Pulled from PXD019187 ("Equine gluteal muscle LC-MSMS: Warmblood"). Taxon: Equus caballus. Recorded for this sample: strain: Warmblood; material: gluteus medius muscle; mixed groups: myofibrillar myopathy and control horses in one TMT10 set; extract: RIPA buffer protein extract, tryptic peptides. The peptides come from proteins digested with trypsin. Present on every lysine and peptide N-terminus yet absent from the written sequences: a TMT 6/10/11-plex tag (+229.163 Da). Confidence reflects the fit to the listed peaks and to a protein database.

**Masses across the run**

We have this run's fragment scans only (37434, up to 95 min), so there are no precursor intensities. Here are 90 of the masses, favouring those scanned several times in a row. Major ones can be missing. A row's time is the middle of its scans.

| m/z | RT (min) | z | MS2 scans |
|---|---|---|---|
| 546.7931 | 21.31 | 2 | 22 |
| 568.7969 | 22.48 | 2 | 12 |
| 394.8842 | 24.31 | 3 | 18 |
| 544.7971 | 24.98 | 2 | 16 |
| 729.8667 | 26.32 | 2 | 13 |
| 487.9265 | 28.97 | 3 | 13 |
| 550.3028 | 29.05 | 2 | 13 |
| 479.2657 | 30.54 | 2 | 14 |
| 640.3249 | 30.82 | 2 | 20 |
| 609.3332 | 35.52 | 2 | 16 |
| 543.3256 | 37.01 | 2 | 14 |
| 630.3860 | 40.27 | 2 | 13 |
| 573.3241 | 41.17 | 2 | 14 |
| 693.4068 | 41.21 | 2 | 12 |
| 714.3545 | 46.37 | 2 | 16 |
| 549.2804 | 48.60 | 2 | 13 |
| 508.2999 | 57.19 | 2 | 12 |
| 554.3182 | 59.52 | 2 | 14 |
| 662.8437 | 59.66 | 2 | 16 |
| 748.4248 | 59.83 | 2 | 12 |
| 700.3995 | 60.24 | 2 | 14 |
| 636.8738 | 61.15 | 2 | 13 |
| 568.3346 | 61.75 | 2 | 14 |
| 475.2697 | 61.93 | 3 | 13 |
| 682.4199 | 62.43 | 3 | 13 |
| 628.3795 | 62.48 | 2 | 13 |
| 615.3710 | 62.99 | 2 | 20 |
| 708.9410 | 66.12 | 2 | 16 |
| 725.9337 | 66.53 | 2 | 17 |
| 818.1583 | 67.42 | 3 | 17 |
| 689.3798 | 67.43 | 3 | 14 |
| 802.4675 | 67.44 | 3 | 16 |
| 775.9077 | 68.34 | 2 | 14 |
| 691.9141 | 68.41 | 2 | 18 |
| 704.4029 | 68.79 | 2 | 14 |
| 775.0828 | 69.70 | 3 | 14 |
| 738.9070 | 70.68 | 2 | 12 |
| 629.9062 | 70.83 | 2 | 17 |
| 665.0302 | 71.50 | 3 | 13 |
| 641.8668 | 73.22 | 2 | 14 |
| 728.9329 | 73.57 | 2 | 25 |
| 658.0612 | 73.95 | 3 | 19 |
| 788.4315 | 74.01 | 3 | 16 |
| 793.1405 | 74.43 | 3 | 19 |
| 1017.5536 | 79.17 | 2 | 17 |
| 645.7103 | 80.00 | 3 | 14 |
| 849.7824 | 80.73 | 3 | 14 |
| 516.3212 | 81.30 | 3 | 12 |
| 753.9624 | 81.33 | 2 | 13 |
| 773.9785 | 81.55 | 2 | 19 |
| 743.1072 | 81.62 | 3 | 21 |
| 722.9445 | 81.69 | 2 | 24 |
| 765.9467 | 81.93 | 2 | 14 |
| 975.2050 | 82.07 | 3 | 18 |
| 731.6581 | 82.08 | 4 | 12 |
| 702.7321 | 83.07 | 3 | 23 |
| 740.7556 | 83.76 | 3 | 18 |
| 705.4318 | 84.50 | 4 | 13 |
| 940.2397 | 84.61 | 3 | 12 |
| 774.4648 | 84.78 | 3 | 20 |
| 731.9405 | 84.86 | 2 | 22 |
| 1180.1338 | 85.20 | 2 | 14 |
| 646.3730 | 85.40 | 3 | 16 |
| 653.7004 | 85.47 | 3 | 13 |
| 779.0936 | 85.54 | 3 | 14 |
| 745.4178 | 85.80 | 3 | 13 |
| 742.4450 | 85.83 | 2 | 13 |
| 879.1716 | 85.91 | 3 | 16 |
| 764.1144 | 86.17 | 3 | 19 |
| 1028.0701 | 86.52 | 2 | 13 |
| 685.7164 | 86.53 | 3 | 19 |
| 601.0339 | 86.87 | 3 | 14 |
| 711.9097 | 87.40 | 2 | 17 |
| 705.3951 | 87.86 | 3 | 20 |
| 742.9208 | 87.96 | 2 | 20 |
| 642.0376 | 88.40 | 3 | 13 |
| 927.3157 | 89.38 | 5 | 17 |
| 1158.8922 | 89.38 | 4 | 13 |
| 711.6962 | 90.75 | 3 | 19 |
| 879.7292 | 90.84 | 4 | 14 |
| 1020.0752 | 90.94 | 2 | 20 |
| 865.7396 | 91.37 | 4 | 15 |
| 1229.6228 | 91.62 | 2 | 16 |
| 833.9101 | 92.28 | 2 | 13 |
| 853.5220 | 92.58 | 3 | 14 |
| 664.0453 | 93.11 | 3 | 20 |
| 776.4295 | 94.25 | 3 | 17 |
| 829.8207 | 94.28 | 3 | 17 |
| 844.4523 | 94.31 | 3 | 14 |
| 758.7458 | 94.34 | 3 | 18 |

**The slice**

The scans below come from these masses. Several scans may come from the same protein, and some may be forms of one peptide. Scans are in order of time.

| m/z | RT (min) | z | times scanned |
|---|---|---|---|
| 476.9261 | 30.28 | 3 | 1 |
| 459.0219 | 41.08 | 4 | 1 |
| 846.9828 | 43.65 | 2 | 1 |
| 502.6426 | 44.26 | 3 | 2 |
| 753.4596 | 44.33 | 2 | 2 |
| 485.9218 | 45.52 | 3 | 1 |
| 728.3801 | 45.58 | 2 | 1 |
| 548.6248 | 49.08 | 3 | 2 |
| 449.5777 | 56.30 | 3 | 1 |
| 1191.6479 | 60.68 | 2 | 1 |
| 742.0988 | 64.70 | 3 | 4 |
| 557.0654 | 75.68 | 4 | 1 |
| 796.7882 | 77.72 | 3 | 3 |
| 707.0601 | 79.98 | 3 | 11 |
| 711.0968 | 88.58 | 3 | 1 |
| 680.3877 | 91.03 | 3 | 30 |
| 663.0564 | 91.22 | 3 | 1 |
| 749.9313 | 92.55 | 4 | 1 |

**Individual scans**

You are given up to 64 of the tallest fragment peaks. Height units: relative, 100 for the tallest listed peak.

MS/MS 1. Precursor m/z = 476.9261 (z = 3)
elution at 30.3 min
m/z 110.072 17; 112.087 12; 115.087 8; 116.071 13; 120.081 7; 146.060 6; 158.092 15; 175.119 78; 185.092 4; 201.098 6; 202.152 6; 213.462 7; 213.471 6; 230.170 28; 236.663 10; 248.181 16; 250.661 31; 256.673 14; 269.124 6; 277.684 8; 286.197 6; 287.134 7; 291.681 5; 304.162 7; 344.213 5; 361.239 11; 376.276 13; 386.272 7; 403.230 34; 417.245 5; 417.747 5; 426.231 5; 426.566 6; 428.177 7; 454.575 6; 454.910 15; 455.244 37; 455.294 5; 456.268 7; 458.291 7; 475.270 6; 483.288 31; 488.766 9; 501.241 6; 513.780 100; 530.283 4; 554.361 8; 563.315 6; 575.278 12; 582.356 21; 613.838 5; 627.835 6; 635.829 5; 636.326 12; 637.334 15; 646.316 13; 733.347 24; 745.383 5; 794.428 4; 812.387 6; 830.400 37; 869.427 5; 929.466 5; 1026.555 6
First choice: NRVPSAGDVER
Probability correct: 99%
Fragment matches:
112.087 → immonium R-NH3
158.092 → y1-NH3
175.119 → y1
185.092 → internal PS
230.170 → cleaved tag
250.661 → b2++
287.134 → y2-NH3
291.681 → b3-NH3++
304.162 → y2
344.213 → b1
403.230 → y3
428.177 → internal PSAGD
456.268 → b7++
483.288 → b2-NH3
513.780 → b8++
563.315 → b9++
575.278 → y5
582.356 → b3-NH3
627.835 → b10++
646.316 → y6
733.347 → y7
812.387 → y8-H2O
830.400 → y8
929.466 → y9
1026.555 → b8

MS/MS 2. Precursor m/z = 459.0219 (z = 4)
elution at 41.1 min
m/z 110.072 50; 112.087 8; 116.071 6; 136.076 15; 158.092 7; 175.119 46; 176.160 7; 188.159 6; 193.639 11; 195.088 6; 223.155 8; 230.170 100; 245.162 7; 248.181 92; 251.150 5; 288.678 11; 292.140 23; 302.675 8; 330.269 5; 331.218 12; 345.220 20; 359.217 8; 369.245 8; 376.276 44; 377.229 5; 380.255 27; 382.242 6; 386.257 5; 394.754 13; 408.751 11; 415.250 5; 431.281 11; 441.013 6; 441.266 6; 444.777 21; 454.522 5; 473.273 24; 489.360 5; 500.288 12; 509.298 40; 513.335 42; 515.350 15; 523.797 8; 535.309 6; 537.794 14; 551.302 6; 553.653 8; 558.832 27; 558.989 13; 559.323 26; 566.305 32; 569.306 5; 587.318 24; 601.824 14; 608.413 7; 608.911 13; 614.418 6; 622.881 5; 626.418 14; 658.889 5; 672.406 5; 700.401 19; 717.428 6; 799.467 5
First choice: RMSLVEEGAVKR
Probability correct: 99%
Fragment matches:
112.087 → immonium R-NH3
158.092 → y1-NH3
175.119 → y1
193.639 → b1++
230.170 → cleaved tag
302.675 → b3++
359.217 → b4++
380.255 → y5++
408.751 → b5++
444.777 → y6++
454.522 → precursor-H2O++++
473.273 → b6++
500.288 → b2-NH3
509.298 → y7++
515.350 → y2-NH3
537.794 → b7++
558.832 → y8++
566.305 → b8++
587.318 → b3-NH3
601.824 → b9++
614.418 → y3-NH3
658.889 → y10++
700.401 → b4-NH3
717.428 → b4
799.467 → b5-NH3

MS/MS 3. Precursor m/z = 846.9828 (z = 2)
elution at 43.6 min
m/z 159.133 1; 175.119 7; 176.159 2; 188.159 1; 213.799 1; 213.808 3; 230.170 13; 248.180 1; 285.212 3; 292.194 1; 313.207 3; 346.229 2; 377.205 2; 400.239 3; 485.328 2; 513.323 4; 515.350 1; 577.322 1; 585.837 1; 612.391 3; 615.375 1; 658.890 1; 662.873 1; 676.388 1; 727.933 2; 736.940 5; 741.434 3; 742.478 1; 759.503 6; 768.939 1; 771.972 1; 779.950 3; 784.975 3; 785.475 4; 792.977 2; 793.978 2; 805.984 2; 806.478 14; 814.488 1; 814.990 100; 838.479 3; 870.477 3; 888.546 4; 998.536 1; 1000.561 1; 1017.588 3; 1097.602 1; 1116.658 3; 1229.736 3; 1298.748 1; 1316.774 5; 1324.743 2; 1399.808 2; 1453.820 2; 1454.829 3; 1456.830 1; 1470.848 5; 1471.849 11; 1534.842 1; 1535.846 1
Against scan 2, this peptide measures about 140.11 Da lighter. The peaks in common include that scan's y1 and y10++. Moved by the same mass: that scan's b4 to 577.322 (b3 here).
First choice: M(+15.99)SLVEEGAVKR
Probability correct: 99%
Fragment matches:
175.119 → y1
230.170 → cleaved tag
377.205 → b1
400.239 → b2-CH4SO
513.323 → b3-CH4SO
515.350 → y2-NH3
577.322 → b3
612.391 → b4-CH4SO
615.375 → y9++
658.890 → y10++
676.388 → b4
741.434 → b5-CH4SO
742.478 → y5-NH3
759.503 → y5
814.990 → precursor-CH4SO++
838.479 → precursor-NH3++
870.477 → b6-CH4SO
888.546 → y6
998.536 → b8-CH4SO
1000.561 → y7-NH3
1017.588 → y7
1097.602 → b9-CH4SO
1116.658 → y8
1229.736 → y9
1316.774 → y10

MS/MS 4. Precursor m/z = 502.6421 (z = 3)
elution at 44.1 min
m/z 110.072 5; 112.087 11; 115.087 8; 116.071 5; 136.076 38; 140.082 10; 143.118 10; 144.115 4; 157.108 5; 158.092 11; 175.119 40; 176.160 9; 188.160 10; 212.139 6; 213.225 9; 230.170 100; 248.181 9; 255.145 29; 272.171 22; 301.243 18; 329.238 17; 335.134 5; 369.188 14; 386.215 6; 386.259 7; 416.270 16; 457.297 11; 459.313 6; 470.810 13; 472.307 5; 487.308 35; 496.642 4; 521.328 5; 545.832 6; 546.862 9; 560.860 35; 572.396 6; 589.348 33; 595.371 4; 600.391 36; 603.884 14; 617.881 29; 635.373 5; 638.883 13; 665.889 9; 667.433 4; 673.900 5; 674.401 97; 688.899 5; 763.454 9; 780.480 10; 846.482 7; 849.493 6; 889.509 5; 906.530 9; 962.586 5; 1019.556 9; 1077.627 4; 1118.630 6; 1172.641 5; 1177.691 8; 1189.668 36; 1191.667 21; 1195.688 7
First choice: VSALYKNPR
Probability correct: 99%
Fragment matches:
112.087 → immonium R-NH3
136.076 → immonium Y
157.108 → y1-H2O
158.092 → y1-NH3
175.119 → y1
230.170 → cleaved tag
255.145 → y2-NH3
272.171 → y2
301.243 → a1
329.238 → b1
369.188 → y3-NH3
386.215 → y3
416.270 → b2
459.313 → a3
472.307 → internal KN
487.308 → b3
496.642 → precursor-H2O+++
521.328 → internal YK
545.832 → y7++
560.860 → b6++
572.396 → a4
589.348 → y8++
600.391 → b4
617.881 → b7++
635.373 → internal YKN
763.454 → b5
889.509 → y5-NH3
906.530 → y5
1177.691 → y8

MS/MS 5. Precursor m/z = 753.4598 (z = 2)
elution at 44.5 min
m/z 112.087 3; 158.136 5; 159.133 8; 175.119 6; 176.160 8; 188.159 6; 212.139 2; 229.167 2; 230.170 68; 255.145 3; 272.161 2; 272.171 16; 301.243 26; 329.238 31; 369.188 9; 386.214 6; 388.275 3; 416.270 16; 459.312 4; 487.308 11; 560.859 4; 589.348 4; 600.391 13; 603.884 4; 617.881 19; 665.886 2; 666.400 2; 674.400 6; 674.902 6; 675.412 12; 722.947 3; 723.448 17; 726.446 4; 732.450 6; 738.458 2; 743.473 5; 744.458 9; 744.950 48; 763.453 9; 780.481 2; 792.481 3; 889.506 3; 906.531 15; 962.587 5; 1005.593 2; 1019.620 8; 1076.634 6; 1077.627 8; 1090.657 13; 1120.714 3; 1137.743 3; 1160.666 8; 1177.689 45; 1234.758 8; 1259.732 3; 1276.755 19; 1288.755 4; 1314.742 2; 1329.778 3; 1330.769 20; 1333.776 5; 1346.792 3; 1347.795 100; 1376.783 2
Same neutral mass as scan 4, in a different charge state and at about the same time. The peaks in common include that scan's b6++, b7++, y1, y2, y3, y5, y8 and y8++.
First choice: VSALYKNPR
Probability correct: 99%
Fragment matches:
112.087 → immonium R-NH3
175.119 → y1
230.170 → cleaved tag
255.145 → y2-NH3
272.161 → internal SAL
272.171 → y2
301.243 → a1
329.238 → b1
369.188 → y3-NH3
386.214 → y3
388.275 → a2
416.270 → b2
459.312 → a3
487.308 → b3
560.859 → b6++
589.348 → y8++
600.391 → b4
617.881 → b7++
726.446 → y4-NH3
743.473 → y4
744.458 → precursor-H2O++
744.950 → precursor-NH3++
763.453 → b5
889.506 → y5-NH3
906.531 → y5
1019.620 → y6
1090.657 → y7
1120.714 → b6
1160.666 → y8-NH3
1177.689 → y8
1234.758 → b7

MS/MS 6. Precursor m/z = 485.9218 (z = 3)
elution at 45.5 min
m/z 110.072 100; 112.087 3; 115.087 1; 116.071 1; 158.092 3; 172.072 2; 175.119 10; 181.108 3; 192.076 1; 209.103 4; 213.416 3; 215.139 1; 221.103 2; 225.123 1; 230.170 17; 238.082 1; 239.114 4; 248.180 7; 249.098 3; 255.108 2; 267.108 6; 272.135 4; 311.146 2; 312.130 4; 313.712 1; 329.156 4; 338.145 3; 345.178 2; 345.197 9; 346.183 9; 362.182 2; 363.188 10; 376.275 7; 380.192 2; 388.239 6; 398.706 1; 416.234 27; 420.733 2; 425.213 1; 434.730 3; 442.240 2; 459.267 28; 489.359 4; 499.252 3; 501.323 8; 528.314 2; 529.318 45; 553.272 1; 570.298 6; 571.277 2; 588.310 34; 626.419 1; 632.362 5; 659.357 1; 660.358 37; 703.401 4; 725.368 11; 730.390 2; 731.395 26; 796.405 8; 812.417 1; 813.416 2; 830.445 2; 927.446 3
First choice: DALMAHELGNR
Probability correct: 99%
Fragment matches:
110.072 → immonium H
112.087 → immonium R-NH3
158.092 → y1-NH3
172.072 → internal GN
175.119 → y1
181.108 → internal AH-CO
209.103 → internal AH
230.170 → cleaved tag
239.114 → internal HE-CO
249.098 → internal HE-H2O
267.108 → internal HE
272.135 → y2-NH3
329.156 → y3-NH3
338.145 → internal AHE
345.197 → b1
346.183 → y3
362.182 → internal HEL-H2O
363.188 → y6++
380.192 → internal HEL
388.239 → a2
398.706 → y7++
416.234 → b2
434.730 → b6++
442.240 → y4-NH3
459.267 → y4
499.252 → b7++
501.323 → a3
529.318 → b3
570.298 → y5-H2O
571.277 → y5-NH3
588.310 → y5
632.362 → a4
660.358 → b4
703.401 → a5
725.368 → y6
731.395 → b5
796.405 → y7
927.446 → y8

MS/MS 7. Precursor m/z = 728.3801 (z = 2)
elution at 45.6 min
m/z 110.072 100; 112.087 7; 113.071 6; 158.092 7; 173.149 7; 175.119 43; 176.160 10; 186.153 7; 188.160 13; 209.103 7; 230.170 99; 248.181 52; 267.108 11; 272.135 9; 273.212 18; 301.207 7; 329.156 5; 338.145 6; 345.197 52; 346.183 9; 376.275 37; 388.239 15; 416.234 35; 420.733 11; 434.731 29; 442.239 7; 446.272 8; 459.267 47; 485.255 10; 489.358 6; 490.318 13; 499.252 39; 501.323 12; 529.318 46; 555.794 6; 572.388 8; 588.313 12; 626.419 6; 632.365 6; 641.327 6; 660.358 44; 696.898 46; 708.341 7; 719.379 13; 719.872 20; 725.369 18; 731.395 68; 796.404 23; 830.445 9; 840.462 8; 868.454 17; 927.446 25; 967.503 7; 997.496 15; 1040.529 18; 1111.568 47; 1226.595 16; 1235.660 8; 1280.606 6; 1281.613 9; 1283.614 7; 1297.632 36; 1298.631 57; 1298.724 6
Same neutral mass as scan 6, at another charge and at about the same time. The peaks in common include that scan's b7++, y1, y3, y4, y5, y6, y7 and y8.
First choice: DALMAHELGNR
Probability correct: 99%
Fragment matches:
110.072 → immonium H
112.087 → immonium R-NH3
158.092 → y1-NH3
175.119 → y1
209.103 → internal AH
230.170 → cleaved tag
267.108 → internal HE
272.135 → y2-NH3
329.156 → y3-NH3
338.145 → internal AHE
345.197 → b1
346.183 → y3
388.239 → a2
416.234 → b2
434.731 → b6++
442.239 → y4-NH3
459.267 → y4
499.252 → b7++
501.323 → a3
529.318 → b3
555.794 → b8++
588.313 → y5
632.365 → a4
641.327 → b10++
660.358 → b4
708.341 → y6-NH3
719.379 → precursor-H2O++
719.872 → precursor-NH3++
725.369 → y6
731.395 → b5
796.404 → y7
840.462 → a6
868.454 → b6
927.446 → y8
997.496 → b7
1040.529 → y9
1111.568 → y10

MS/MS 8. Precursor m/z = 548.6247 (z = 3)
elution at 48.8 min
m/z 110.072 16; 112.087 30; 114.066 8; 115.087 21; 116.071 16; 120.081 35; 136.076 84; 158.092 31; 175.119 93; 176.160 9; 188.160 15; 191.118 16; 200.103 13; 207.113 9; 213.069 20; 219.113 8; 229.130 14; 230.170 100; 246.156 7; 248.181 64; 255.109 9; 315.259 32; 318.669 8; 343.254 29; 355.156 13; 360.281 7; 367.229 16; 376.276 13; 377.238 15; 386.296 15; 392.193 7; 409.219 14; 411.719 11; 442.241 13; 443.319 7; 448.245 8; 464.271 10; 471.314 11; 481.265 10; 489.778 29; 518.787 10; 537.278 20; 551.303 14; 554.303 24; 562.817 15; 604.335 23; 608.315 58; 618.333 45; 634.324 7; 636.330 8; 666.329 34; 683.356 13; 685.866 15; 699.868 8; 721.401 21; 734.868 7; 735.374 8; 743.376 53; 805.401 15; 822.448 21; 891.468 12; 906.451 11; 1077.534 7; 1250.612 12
First choice: FSSDRTIAQYAR
Probability correct: 99%
Fragment matches:
112.087 → immonium R-NH3
120.081 → immonium F
136.076 → immonium Y
158.092 → y1-NH3
175.119 → y1
200.103 → internal AQ
229.130 → y2-NH3
230.170 → cleaved tag
246.156 → y2
377.238 → b1
392.193 → y3-NH3
409.219 → y3
411.719 → b5++
464.271 → b2
481.265 → y8-NH3++
489.778 → y8++
518.787 → b7++
537.278 → y4
551.303 → b3
554.303 → b8++
608.315 → y5
618.333 → b9++
634.324 → y11++
666.329 → b4
699.868 → b10++
721.401 → y6
805.401 → b5-NH3
822.448 → precursor++
906.451 → b6-NH3
1250.612 → y11-NH3

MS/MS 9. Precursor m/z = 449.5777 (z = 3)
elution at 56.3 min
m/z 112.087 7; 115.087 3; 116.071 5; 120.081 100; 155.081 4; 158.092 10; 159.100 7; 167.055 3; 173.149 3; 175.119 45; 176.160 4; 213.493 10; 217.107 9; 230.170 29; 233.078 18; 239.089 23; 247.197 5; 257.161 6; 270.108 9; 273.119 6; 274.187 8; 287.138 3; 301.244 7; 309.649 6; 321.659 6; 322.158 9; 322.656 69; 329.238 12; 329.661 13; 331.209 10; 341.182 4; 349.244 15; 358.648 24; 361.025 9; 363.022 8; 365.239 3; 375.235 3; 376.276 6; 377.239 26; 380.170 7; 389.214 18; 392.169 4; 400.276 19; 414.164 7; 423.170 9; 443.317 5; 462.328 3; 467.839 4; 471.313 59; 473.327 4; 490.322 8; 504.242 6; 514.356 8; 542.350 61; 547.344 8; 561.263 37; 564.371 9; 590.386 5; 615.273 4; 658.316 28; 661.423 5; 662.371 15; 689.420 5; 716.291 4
First choice: VAAAFPGDVDR
Probability correct: 99%
Fragment matches:
112.087 → immonium R-NH3
120.081 → immonium F
155.081 → internal PG
158.092 → y1-NH3
175.119 → y1
230.170 → cleaved tag
270.108 → internal PGD
273.119 → y2-NH3
301.244 → a1
329.238 → b1
329.661 → y6++
389.214 → y3
400.276 → b2
443.317 → a3
471.313 → b3
504.242 → y4
514.356 → a4
542.350 → b4
561.263 → y5
658.316 → y6
661.423 → a5
689.420 → b5

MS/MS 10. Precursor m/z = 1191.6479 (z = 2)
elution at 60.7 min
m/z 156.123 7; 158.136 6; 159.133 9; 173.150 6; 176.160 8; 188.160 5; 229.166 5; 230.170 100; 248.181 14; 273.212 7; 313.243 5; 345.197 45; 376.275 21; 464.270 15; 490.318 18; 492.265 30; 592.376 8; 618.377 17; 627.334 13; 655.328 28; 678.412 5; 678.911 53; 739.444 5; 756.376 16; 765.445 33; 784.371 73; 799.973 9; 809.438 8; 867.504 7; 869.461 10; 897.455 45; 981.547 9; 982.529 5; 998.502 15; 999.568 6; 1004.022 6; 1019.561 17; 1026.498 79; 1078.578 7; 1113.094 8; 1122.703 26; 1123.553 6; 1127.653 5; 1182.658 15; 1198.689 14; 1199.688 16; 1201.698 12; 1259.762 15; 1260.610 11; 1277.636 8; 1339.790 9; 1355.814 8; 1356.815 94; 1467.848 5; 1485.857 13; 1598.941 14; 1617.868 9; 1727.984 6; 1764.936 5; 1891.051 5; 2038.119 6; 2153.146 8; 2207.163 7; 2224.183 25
First choice: DFYELEPHKFQNK
Probability correct: 99%
Fragment matches:
230.170 → cleaved tag
345.197 → b1
376.275 → y1
464.270 → a2
490.318 → y2
492.265 → b2
592.376 → internal PHK
618.377 → y3
627.334 → a3
655.328 → b3
678.911 → y7++
739.444 → internal PHKF
756.376 → a4
765.445 → y4
784.371 → b4
799.973 → y9++
809.438 → b9++
867.504 → internal PHKFQ
869.461 → a5
897.455 → b5
981.547 → internal PHKFQN
998.502 → a6
1004.022 → b12++
1019.561 → y12++
1026.498 → b6
1122.703 → y5
1123.553 → b7
1182.658 → precursor-H2O++
1259.762 → y6
1260.610 → b8
1339.790 → y7-NH3
1356.815 → y7
1467.848 → y8-H2O
1485.857 → y8
1598.941 → y9
1617.868 → b9
1727.984 → y10
1764.936 → b10
1891.051 → y11
2038.119 → y12

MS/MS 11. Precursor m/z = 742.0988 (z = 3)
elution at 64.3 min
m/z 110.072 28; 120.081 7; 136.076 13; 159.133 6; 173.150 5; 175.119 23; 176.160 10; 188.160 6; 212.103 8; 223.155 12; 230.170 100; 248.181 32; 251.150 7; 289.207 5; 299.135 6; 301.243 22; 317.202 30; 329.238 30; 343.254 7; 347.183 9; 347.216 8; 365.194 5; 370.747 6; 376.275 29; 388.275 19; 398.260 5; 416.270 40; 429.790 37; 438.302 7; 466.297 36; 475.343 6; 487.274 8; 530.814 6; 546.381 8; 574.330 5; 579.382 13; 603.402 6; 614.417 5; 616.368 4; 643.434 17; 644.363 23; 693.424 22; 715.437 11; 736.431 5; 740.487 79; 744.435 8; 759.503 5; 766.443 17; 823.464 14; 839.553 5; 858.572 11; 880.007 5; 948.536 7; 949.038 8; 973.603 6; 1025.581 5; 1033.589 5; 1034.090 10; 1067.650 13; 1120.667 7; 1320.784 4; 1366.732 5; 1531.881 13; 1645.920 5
First choice: VHINPNSLFDVQVKR
Probability correct: 99%
Fragment matches:
110.072 → immonium H
120.081 → immonium F
175.119 → y1
230.170 → cleaved tag
299.135 → internal PNS
301.243 → a1
329.238 → b1
347.216 → b4++
365.194 → internal HIN
429.790 → y5++
438.302 → a2
466.297 → b2
487.274 → b7-H2O++
579.382 → b3
614.417 → y3-NH3
693.424 → b4
736.431 → precursor-NH3+++
759.503 → y4
766.443 → y11++
823.464 → y12++
858.572 → y5
880.007 → y13++
948.536 → y14++
949.038 → y14++ isotope
973.603 → y6
1120.667 → y7
1320.784 → y9
1366.732 → b10
1531.881 → y11
1645.920 → y12

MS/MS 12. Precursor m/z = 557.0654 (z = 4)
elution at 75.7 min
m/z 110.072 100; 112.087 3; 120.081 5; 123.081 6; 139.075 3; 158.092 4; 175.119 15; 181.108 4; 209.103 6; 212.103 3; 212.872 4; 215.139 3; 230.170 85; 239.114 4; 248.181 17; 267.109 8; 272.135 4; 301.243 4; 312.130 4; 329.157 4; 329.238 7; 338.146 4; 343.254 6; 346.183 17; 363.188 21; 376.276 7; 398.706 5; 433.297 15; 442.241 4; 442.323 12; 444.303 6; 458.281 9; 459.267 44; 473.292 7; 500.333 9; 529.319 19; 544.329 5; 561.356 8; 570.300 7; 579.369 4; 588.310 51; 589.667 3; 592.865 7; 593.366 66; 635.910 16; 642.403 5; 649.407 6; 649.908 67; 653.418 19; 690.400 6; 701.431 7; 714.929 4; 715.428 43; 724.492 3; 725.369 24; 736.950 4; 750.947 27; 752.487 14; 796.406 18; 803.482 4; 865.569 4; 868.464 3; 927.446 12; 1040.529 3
Relative to scan 7, this peptide measures about 769.49 Da heavier. Recurring here: scan 7's y1, y3, y4, y5, y6, y7, y8 and y9.
First choice: VEAIKDALMAHELGNR
Probability correct: 99%
Fragment matches:
110.072 → immonium H
112.087 → immonium R-NH3
158.092 → y1-NH3
175.119 → y1
181.108 → internal AH-CO
209.103 → internal AH
230.170 → cleaved tag
239.114 → internal HE-CO
267.109 → internal HE
272.135 → y2-NH3
301.243 → a1
329.157 → y3-NH3
329.238 → b1
338.146 → internal AHE
346.183 → y3
363.188 → y6++
398.706 → y7++
442.241 → y4-NH3
458.281 → b2
459.267 → y4
473.292 → internal KD
500.333 → b5++
529.319 → b3
544.329 → internal KDA
570.300 → y5-H2O
588.310 → y5
589.667 → b12+++
593.366 → b7++
642.403 → b4
649.908 → b8++
715.428 → b9++
725.369 → y6
750.947 → b10++
796.406 → y7
927.446 → y8
1040.529 → y9
Probably mixed in: IVPNVLLEQGK (3+, m/z 556.68): y1 376.276, y2 433.297, b2 442.323, y3 561.356, b4 653.418, y4 690.400, b5 752.487, y5 803.482, b6 865.569

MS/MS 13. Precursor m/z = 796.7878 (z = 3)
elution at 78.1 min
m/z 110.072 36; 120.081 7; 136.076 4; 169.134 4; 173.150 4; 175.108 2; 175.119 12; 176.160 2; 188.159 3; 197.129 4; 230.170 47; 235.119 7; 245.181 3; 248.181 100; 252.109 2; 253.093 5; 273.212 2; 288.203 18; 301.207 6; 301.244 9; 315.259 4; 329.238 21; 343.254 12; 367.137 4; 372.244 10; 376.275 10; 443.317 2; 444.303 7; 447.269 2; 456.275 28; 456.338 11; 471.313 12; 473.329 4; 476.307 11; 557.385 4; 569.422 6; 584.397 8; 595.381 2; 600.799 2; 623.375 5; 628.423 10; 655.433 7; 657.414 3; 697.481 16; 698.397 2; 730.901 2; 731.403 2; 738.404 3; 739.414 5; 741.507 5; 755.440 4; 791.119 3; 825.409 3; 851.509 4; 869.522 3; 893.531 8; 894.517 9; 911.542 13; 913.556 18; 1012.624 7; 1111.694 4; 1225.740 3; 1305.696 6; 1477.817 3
First choice: LITAIGDVVNHDPVVGDRLR
Probability correct: 99%
Fragment matches:
110.072 → immonium H
175.119 → y1
230.170 → cleaved tag
288.203 → y2
315.259 → a1
343.254 → b1
367.137 → internal NHD
444.303 → y3
447.269 → y8-H2O++
456.275 → y8++
456.338 → b2
557.385 → b3
628.423 → b4
698.397 → y6-NH3
730.901 → b12-NH3++
731.403 → b12-NH3++ isotope
738.404 → y13++
739.414 → b12++
741.507 → b5
791.119 → precursor-NH3+++
893.531 → y8-H2O
894.517 → y8-NH3
911.542 → y8
913.556 → b7
1012.624 → b8
1111.694 → b9
1225.740 → b10
1477.817 → b12

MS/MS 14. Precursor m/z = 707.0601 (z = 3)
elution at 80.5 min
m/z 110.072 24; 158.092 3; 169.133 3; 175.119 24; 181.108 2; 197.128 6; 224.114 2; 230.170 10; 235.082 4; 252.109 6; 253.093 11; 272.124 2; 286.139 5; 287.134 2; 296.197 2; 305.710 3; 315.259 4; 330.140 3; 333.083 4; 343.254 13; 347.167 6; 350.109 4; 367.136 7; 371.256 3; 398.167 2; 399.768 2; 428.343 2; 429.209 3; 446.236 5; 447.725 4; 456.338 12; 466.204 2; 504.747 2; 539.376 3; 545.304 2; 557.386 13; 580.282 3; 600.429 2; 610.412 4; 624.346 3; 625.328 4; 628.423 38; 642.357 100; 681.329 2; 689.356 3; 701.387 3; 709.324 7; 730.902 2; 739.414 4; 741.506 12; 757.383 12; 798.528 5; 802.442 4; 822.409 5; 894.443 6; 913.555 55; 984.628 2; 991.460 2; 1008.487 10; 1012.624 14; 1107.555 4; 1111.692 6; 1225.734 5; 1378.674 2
Relative to scan 13, the neutral mass is about 269.18 Da lighter. Shared peaks include scan 13's b4, b5, b7, b8, b9, b10, b12++ and y1. Moved by the same mass: scan 13's y8 to 642.357 (y6 here).
First choice: LITAIGDVVNHDPVVGDR
Probability correct: 99%
Fragment matches:
110.072 → immonium H
158.092 → y1-NH3
169.133 → internal PV-CO
175.119 → y1
197.128 → internal PV
224.114 → internal NH-CO
230.170 → cleaved tag
252.109 → internal NH
253.093 → internal HD
272.124 → internal GDV
286.139 → internal IGD
296.197 → internal PVV
315.259 → a1
330.140 → y3-NH3
343.254 → b1
347.167 → y3
367.136 → internal NHD
428.343 → a2
429.209 → y4-NH3
446.236 → y4
447.725 → y8++
456.338 → b2
466.204 → internal VNHD
504.747 → y9++
539.376 → b3-H2O
545.304 → y5
557.386 → b3
600.429 → a4
610.412 → b4-H2O
624.346 → y6-H2O
625.328 → y6-NH3
628.423 → b4
642.357 → y6
681.329 → y13-NH3++
701.387 → precursor-NH3+++
730.902 → b12-NH3++
739.414 → b12++
741.506 → b5
757.383 → y7
798.528 → b6
894.443 → y8
913.555 → b7
984.628 → a8
991.460 → y9-NH3
1008.487 → y9
1012.624 → b8
1107.555 → y10
1111.692 → b9
1225.734 → b10
1378.674 → y13

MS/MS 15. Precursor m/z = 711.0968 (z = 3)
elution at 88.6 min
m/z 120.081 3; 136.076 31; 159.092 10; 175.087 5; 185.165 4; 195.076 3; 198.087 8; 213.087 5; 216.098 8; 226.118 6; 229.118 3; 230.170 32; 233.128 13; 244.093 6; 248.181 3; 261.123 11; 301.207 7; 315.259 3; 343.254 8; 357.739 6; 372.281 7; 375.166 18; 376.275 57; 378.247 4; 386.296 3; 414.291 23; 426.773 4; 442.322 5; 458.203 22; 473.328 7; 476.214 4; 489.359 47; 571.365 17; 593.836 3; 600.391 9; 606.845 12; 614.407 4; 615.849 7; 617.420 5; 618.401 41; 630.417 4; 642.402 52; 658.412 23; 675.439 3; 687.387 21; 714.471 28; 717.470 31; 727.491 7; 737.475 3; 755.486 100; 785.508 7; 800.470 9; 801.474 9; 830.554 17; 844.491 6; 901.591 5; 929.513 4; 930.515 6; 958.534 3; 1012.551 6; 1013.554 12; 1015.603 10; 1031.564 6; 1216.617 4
First choice: LVEALPYNTALVELK
Probability correct: 99%
Fragment matches:
136.076 → immonium Y
198.087 → internal NT-H2O
216.098 → internal NT
229.118 → internal VE
230.170 → cleaved tag
233.128 → internal PY-CO
261.123 → internal PY
315.259 → a1
343.254 → b1
375.166 → internal PYN
376.275 → y1
442.322 → b2
476.214 → internal PYNT
489.359 → y2
571.365 → b3
600.391 → y3-H2O
614.407 → a4
618.401 → y3
642.402 → b4
717.470 → y4
727.491 → a5
737.475 → b5-H2O
755.486 → b5
830.554 → y5
901.591 → y6
1015.603 → b7

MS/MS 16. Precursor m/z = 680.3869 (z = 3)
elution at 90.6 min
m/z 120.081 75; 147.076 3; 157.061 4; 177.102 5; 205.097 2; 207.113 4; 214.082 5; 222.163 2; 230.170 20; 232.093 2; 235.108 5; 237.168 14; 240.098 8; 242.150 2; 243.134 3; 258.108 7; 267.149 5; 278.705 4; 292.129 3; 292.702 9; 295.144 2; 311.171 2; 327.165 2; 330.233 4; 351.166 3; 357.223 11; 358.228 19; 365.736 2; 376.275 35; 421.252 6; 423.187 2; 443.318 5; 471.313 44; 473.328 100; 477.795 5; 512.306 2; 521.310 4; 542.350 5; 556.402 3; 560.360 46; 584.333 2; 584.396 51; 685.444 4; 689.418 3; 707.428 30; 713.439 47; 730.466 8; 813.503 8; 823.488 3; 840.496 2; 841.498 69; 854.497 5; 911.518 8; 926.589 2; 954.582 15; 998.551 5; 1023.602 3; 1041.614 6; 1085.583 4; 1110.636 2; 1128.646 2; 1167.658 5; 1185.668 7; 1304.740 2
First choice: QIIEQLSSGFFSPK
Probability correct: 99%
Fragment matches:
120.081 → immonium F
177.102 → internal GF-CO
205.097 → internal GF
207.113 → internal FS-CO
214.082 → internal SSG-H2O
230.170 → cleaved tag
232.093 → internal SSG
235.108 → internal FS
237.168 → y2++
240.098 → internal EQ-H2O
242.150 → internal QL
243.134 → internal IE
258.108 → internal EQ
267.149 → internal FF-CO
292.129 → internal SGF
295.144 → internal FF
330.233 → a1
358.228 → b1
376.275 → y1
443.318 → a2
471.313 → b2
473.328 → y2
542.350 → y3-H2O
556.402 → a3
560.360 → y3
584.396 → b3
685.444 → a4
689.418 → y4-H2O
707.428 → y4
713.439 → b4
813.503 → a5
823.488 → b5-H2O
841.498 → b5
854.497 → y5
911.518 → y6
926.589 → a6
954.582 → b6
998.551 → y7
1023.602 → b7-H2O
1041.614 → b7
1085.583 → y8
1110.636 → b8-H2O
1128.646 → b8
1167.658 → b9-H2O
1185.668 → b9

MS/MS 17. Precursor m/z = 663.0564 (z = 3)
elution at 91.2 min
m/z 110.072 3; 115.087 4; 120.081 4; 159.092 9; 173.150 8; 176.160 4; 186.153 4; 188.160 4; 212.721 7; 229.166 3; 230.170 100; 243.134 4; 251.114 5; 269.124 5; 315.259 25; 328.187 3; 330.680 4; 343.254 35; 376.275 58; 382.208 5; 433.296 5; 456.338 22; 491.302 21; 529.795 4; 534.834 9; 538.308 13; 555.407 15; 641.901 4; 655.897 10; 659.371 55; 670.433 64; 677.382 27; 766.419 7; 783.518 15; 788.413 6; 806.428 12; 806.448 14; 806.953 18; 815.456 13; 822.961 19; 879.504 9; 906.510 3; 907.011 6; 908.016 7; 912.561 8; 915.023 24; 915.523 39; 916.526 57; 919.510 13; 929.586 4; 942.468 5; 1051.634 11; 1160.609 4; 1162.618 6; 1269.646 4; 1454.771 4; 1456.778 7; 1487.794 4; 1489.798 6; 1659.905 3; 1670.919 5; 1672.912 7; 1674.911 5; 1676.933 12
First choice: ILVDLERLEWDK
Probability correct: 99%
Fragment matches:
159.092 → immonium W
230.170 → cleaved tag
243.134 → internal LE
315.259 → a1
328.187 → internal LVD
330.680 → y3-NH3++
343.254 → b1
376.275 → y1
456.338 → b2
491.302 → y2
529.795 → y6-NH3++
534.834 → b7++
538.308 → y6++
555.407 → b3
655.897 → b9++
659.371 → y8++
670.433 → b4
677.382 → y3
766.419 → y10++
783.518 → b5
788.413 → y4-H2O
806.428 → y4
806.448 → b11++
806.953 → b11++ isotope
822.961 → y11++
912.561 → b6
919.510 → y5
1051.634 → b7-NH3

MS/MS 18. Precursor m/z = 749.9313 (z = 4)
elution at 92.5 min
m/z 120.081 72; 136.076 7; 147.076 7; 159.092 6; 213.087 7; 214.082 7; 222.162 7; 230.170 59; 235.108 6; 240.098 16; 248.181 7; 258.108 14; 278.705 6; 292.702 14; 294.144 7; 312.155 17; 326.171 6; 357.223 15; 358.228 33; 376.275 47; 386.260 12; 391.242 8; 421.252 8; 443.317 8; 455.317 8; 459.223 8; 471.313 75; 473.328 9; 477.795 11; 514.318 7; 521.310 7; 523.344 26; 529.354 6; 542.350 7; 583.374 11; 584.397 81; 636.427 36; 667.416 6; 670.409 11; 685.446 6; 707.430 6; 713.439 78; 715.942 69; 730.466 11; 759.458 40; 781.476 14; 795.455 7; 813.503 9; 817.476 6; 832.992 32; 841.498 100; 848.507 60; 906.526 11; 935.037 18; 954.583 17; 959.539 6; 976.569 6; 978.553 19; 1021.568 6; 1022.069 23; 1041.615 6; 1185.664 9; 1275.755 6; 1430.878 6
Against scan 16, this peptide measures about 957.56 Da heavier. Shared peaks include that scan's b2, b3, b4, b5, b6, b7, b9 and y1. Shifted by that mass, divided by the ion's charge: that scan's y2 to 1430.878 (y8 here), y2++ to 715.942 (y8++ here).
First choice: QIIEQLSSGFFSPKQPDLFK
Probability correct: 99%
Fragment matches:
120.081 → immonium F
213.087 → internal PD
230.170 → cleaved tag
235.108 → internal FS
240.098 → internal EQ-H2O
258.108 → internal EQ
326.171 → internal PDL
358.228 → b1
376.275 → y1
443.317 → a2
455.317 → internal PK
471.313 → b2
523.344 → y2
542.350 → internal SPK
583.374 → internal PKQ
584.397 → b3
636.427 → y3
667.416 → y7++
670.409 → internal SPKQ
685.446 → a4
707.430 → y8-NH3++
713.439 → b4
715.942 → y8++
759.458 → y9++
795.455 → internal PKQPD
813.503 → a5
832.992 → y10++
841.498 → b5
848.507 → y5
906.526 → y11++
935.037 → y12++
954.583 → b6
959.539 → y6-NH3
976.569 → y6
978.553 → y13++
1022.069 → y14++
1041.615 → b7
1185.664 → b9
1430.878 → y8

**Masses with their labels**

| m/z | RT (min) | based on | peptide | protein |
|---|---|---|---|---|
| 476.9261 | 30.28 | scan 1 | NRVPSAGDVER | TOMM34 |
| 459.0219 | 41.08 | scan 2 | RMSLVEEGAVKR | PYGM |
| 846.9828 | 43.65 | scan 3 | M(+15.99)SLVEEGAVKR | PYGM |
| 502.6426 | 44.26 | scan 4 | VSALYKNPR | PYGM |
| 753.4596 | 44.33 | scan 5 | VSALYKNPR | PYGM |
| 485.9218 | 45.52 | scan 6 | DALMAHELGNR | ALAD |
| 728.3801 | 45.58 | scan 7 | DALMAHELGNR | ALAD |
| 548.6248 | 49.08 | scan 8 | FSSDRTIAQYAR | PYGM |
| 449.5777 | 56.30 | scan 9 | VAAAFPGDVDR | PYGM |
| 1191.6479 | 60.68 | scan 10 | DFYELEPHKFQNK | PYGM |
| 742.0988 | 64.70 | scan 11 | VHINPNSLFDVQVKR | PYGM |
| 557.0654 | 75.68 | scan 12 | VEAIKDALMAHELGNR | ALAD |
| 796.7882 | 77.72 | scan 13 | LITAIGDVVNHDPVVGDRLR | PYGM |
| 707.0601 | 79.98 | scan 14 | LITAIGDVVNHDPVVGDR | PYGM |
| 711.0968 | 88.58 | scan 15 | LVEALPYNTALVELK | TMOD1 |
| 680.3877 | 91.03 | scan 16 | QIIEQLSSGFFSPK | PYGM |
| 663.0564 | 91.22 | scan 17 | ILVDLERLEWDK | PYGM |
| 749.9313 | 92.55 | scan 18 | QIIEQLSSGFFSPKQPDLFK | PYGM |

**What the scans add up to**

- Scans 2, 3, 4, 5, 8, 9, 10, 11, 13, 14, 16, 17 and 18: 12 peptides of Alpha-1,4 glucan phosphorylase (PYGM, B9A9U9). These scans cover residues 353-364, 415-425, 428-439, 471-483, 556-570, 623-642, 741-760, 788-796 and 812-823 of its 842 residues.
- Scans 6, 7 and 12: 2 peptides of Delta-aminolevulinic acid dehydratase (ALAD, A0A9L0RDT1). These scans cover residues 223-238 of its 377 residues.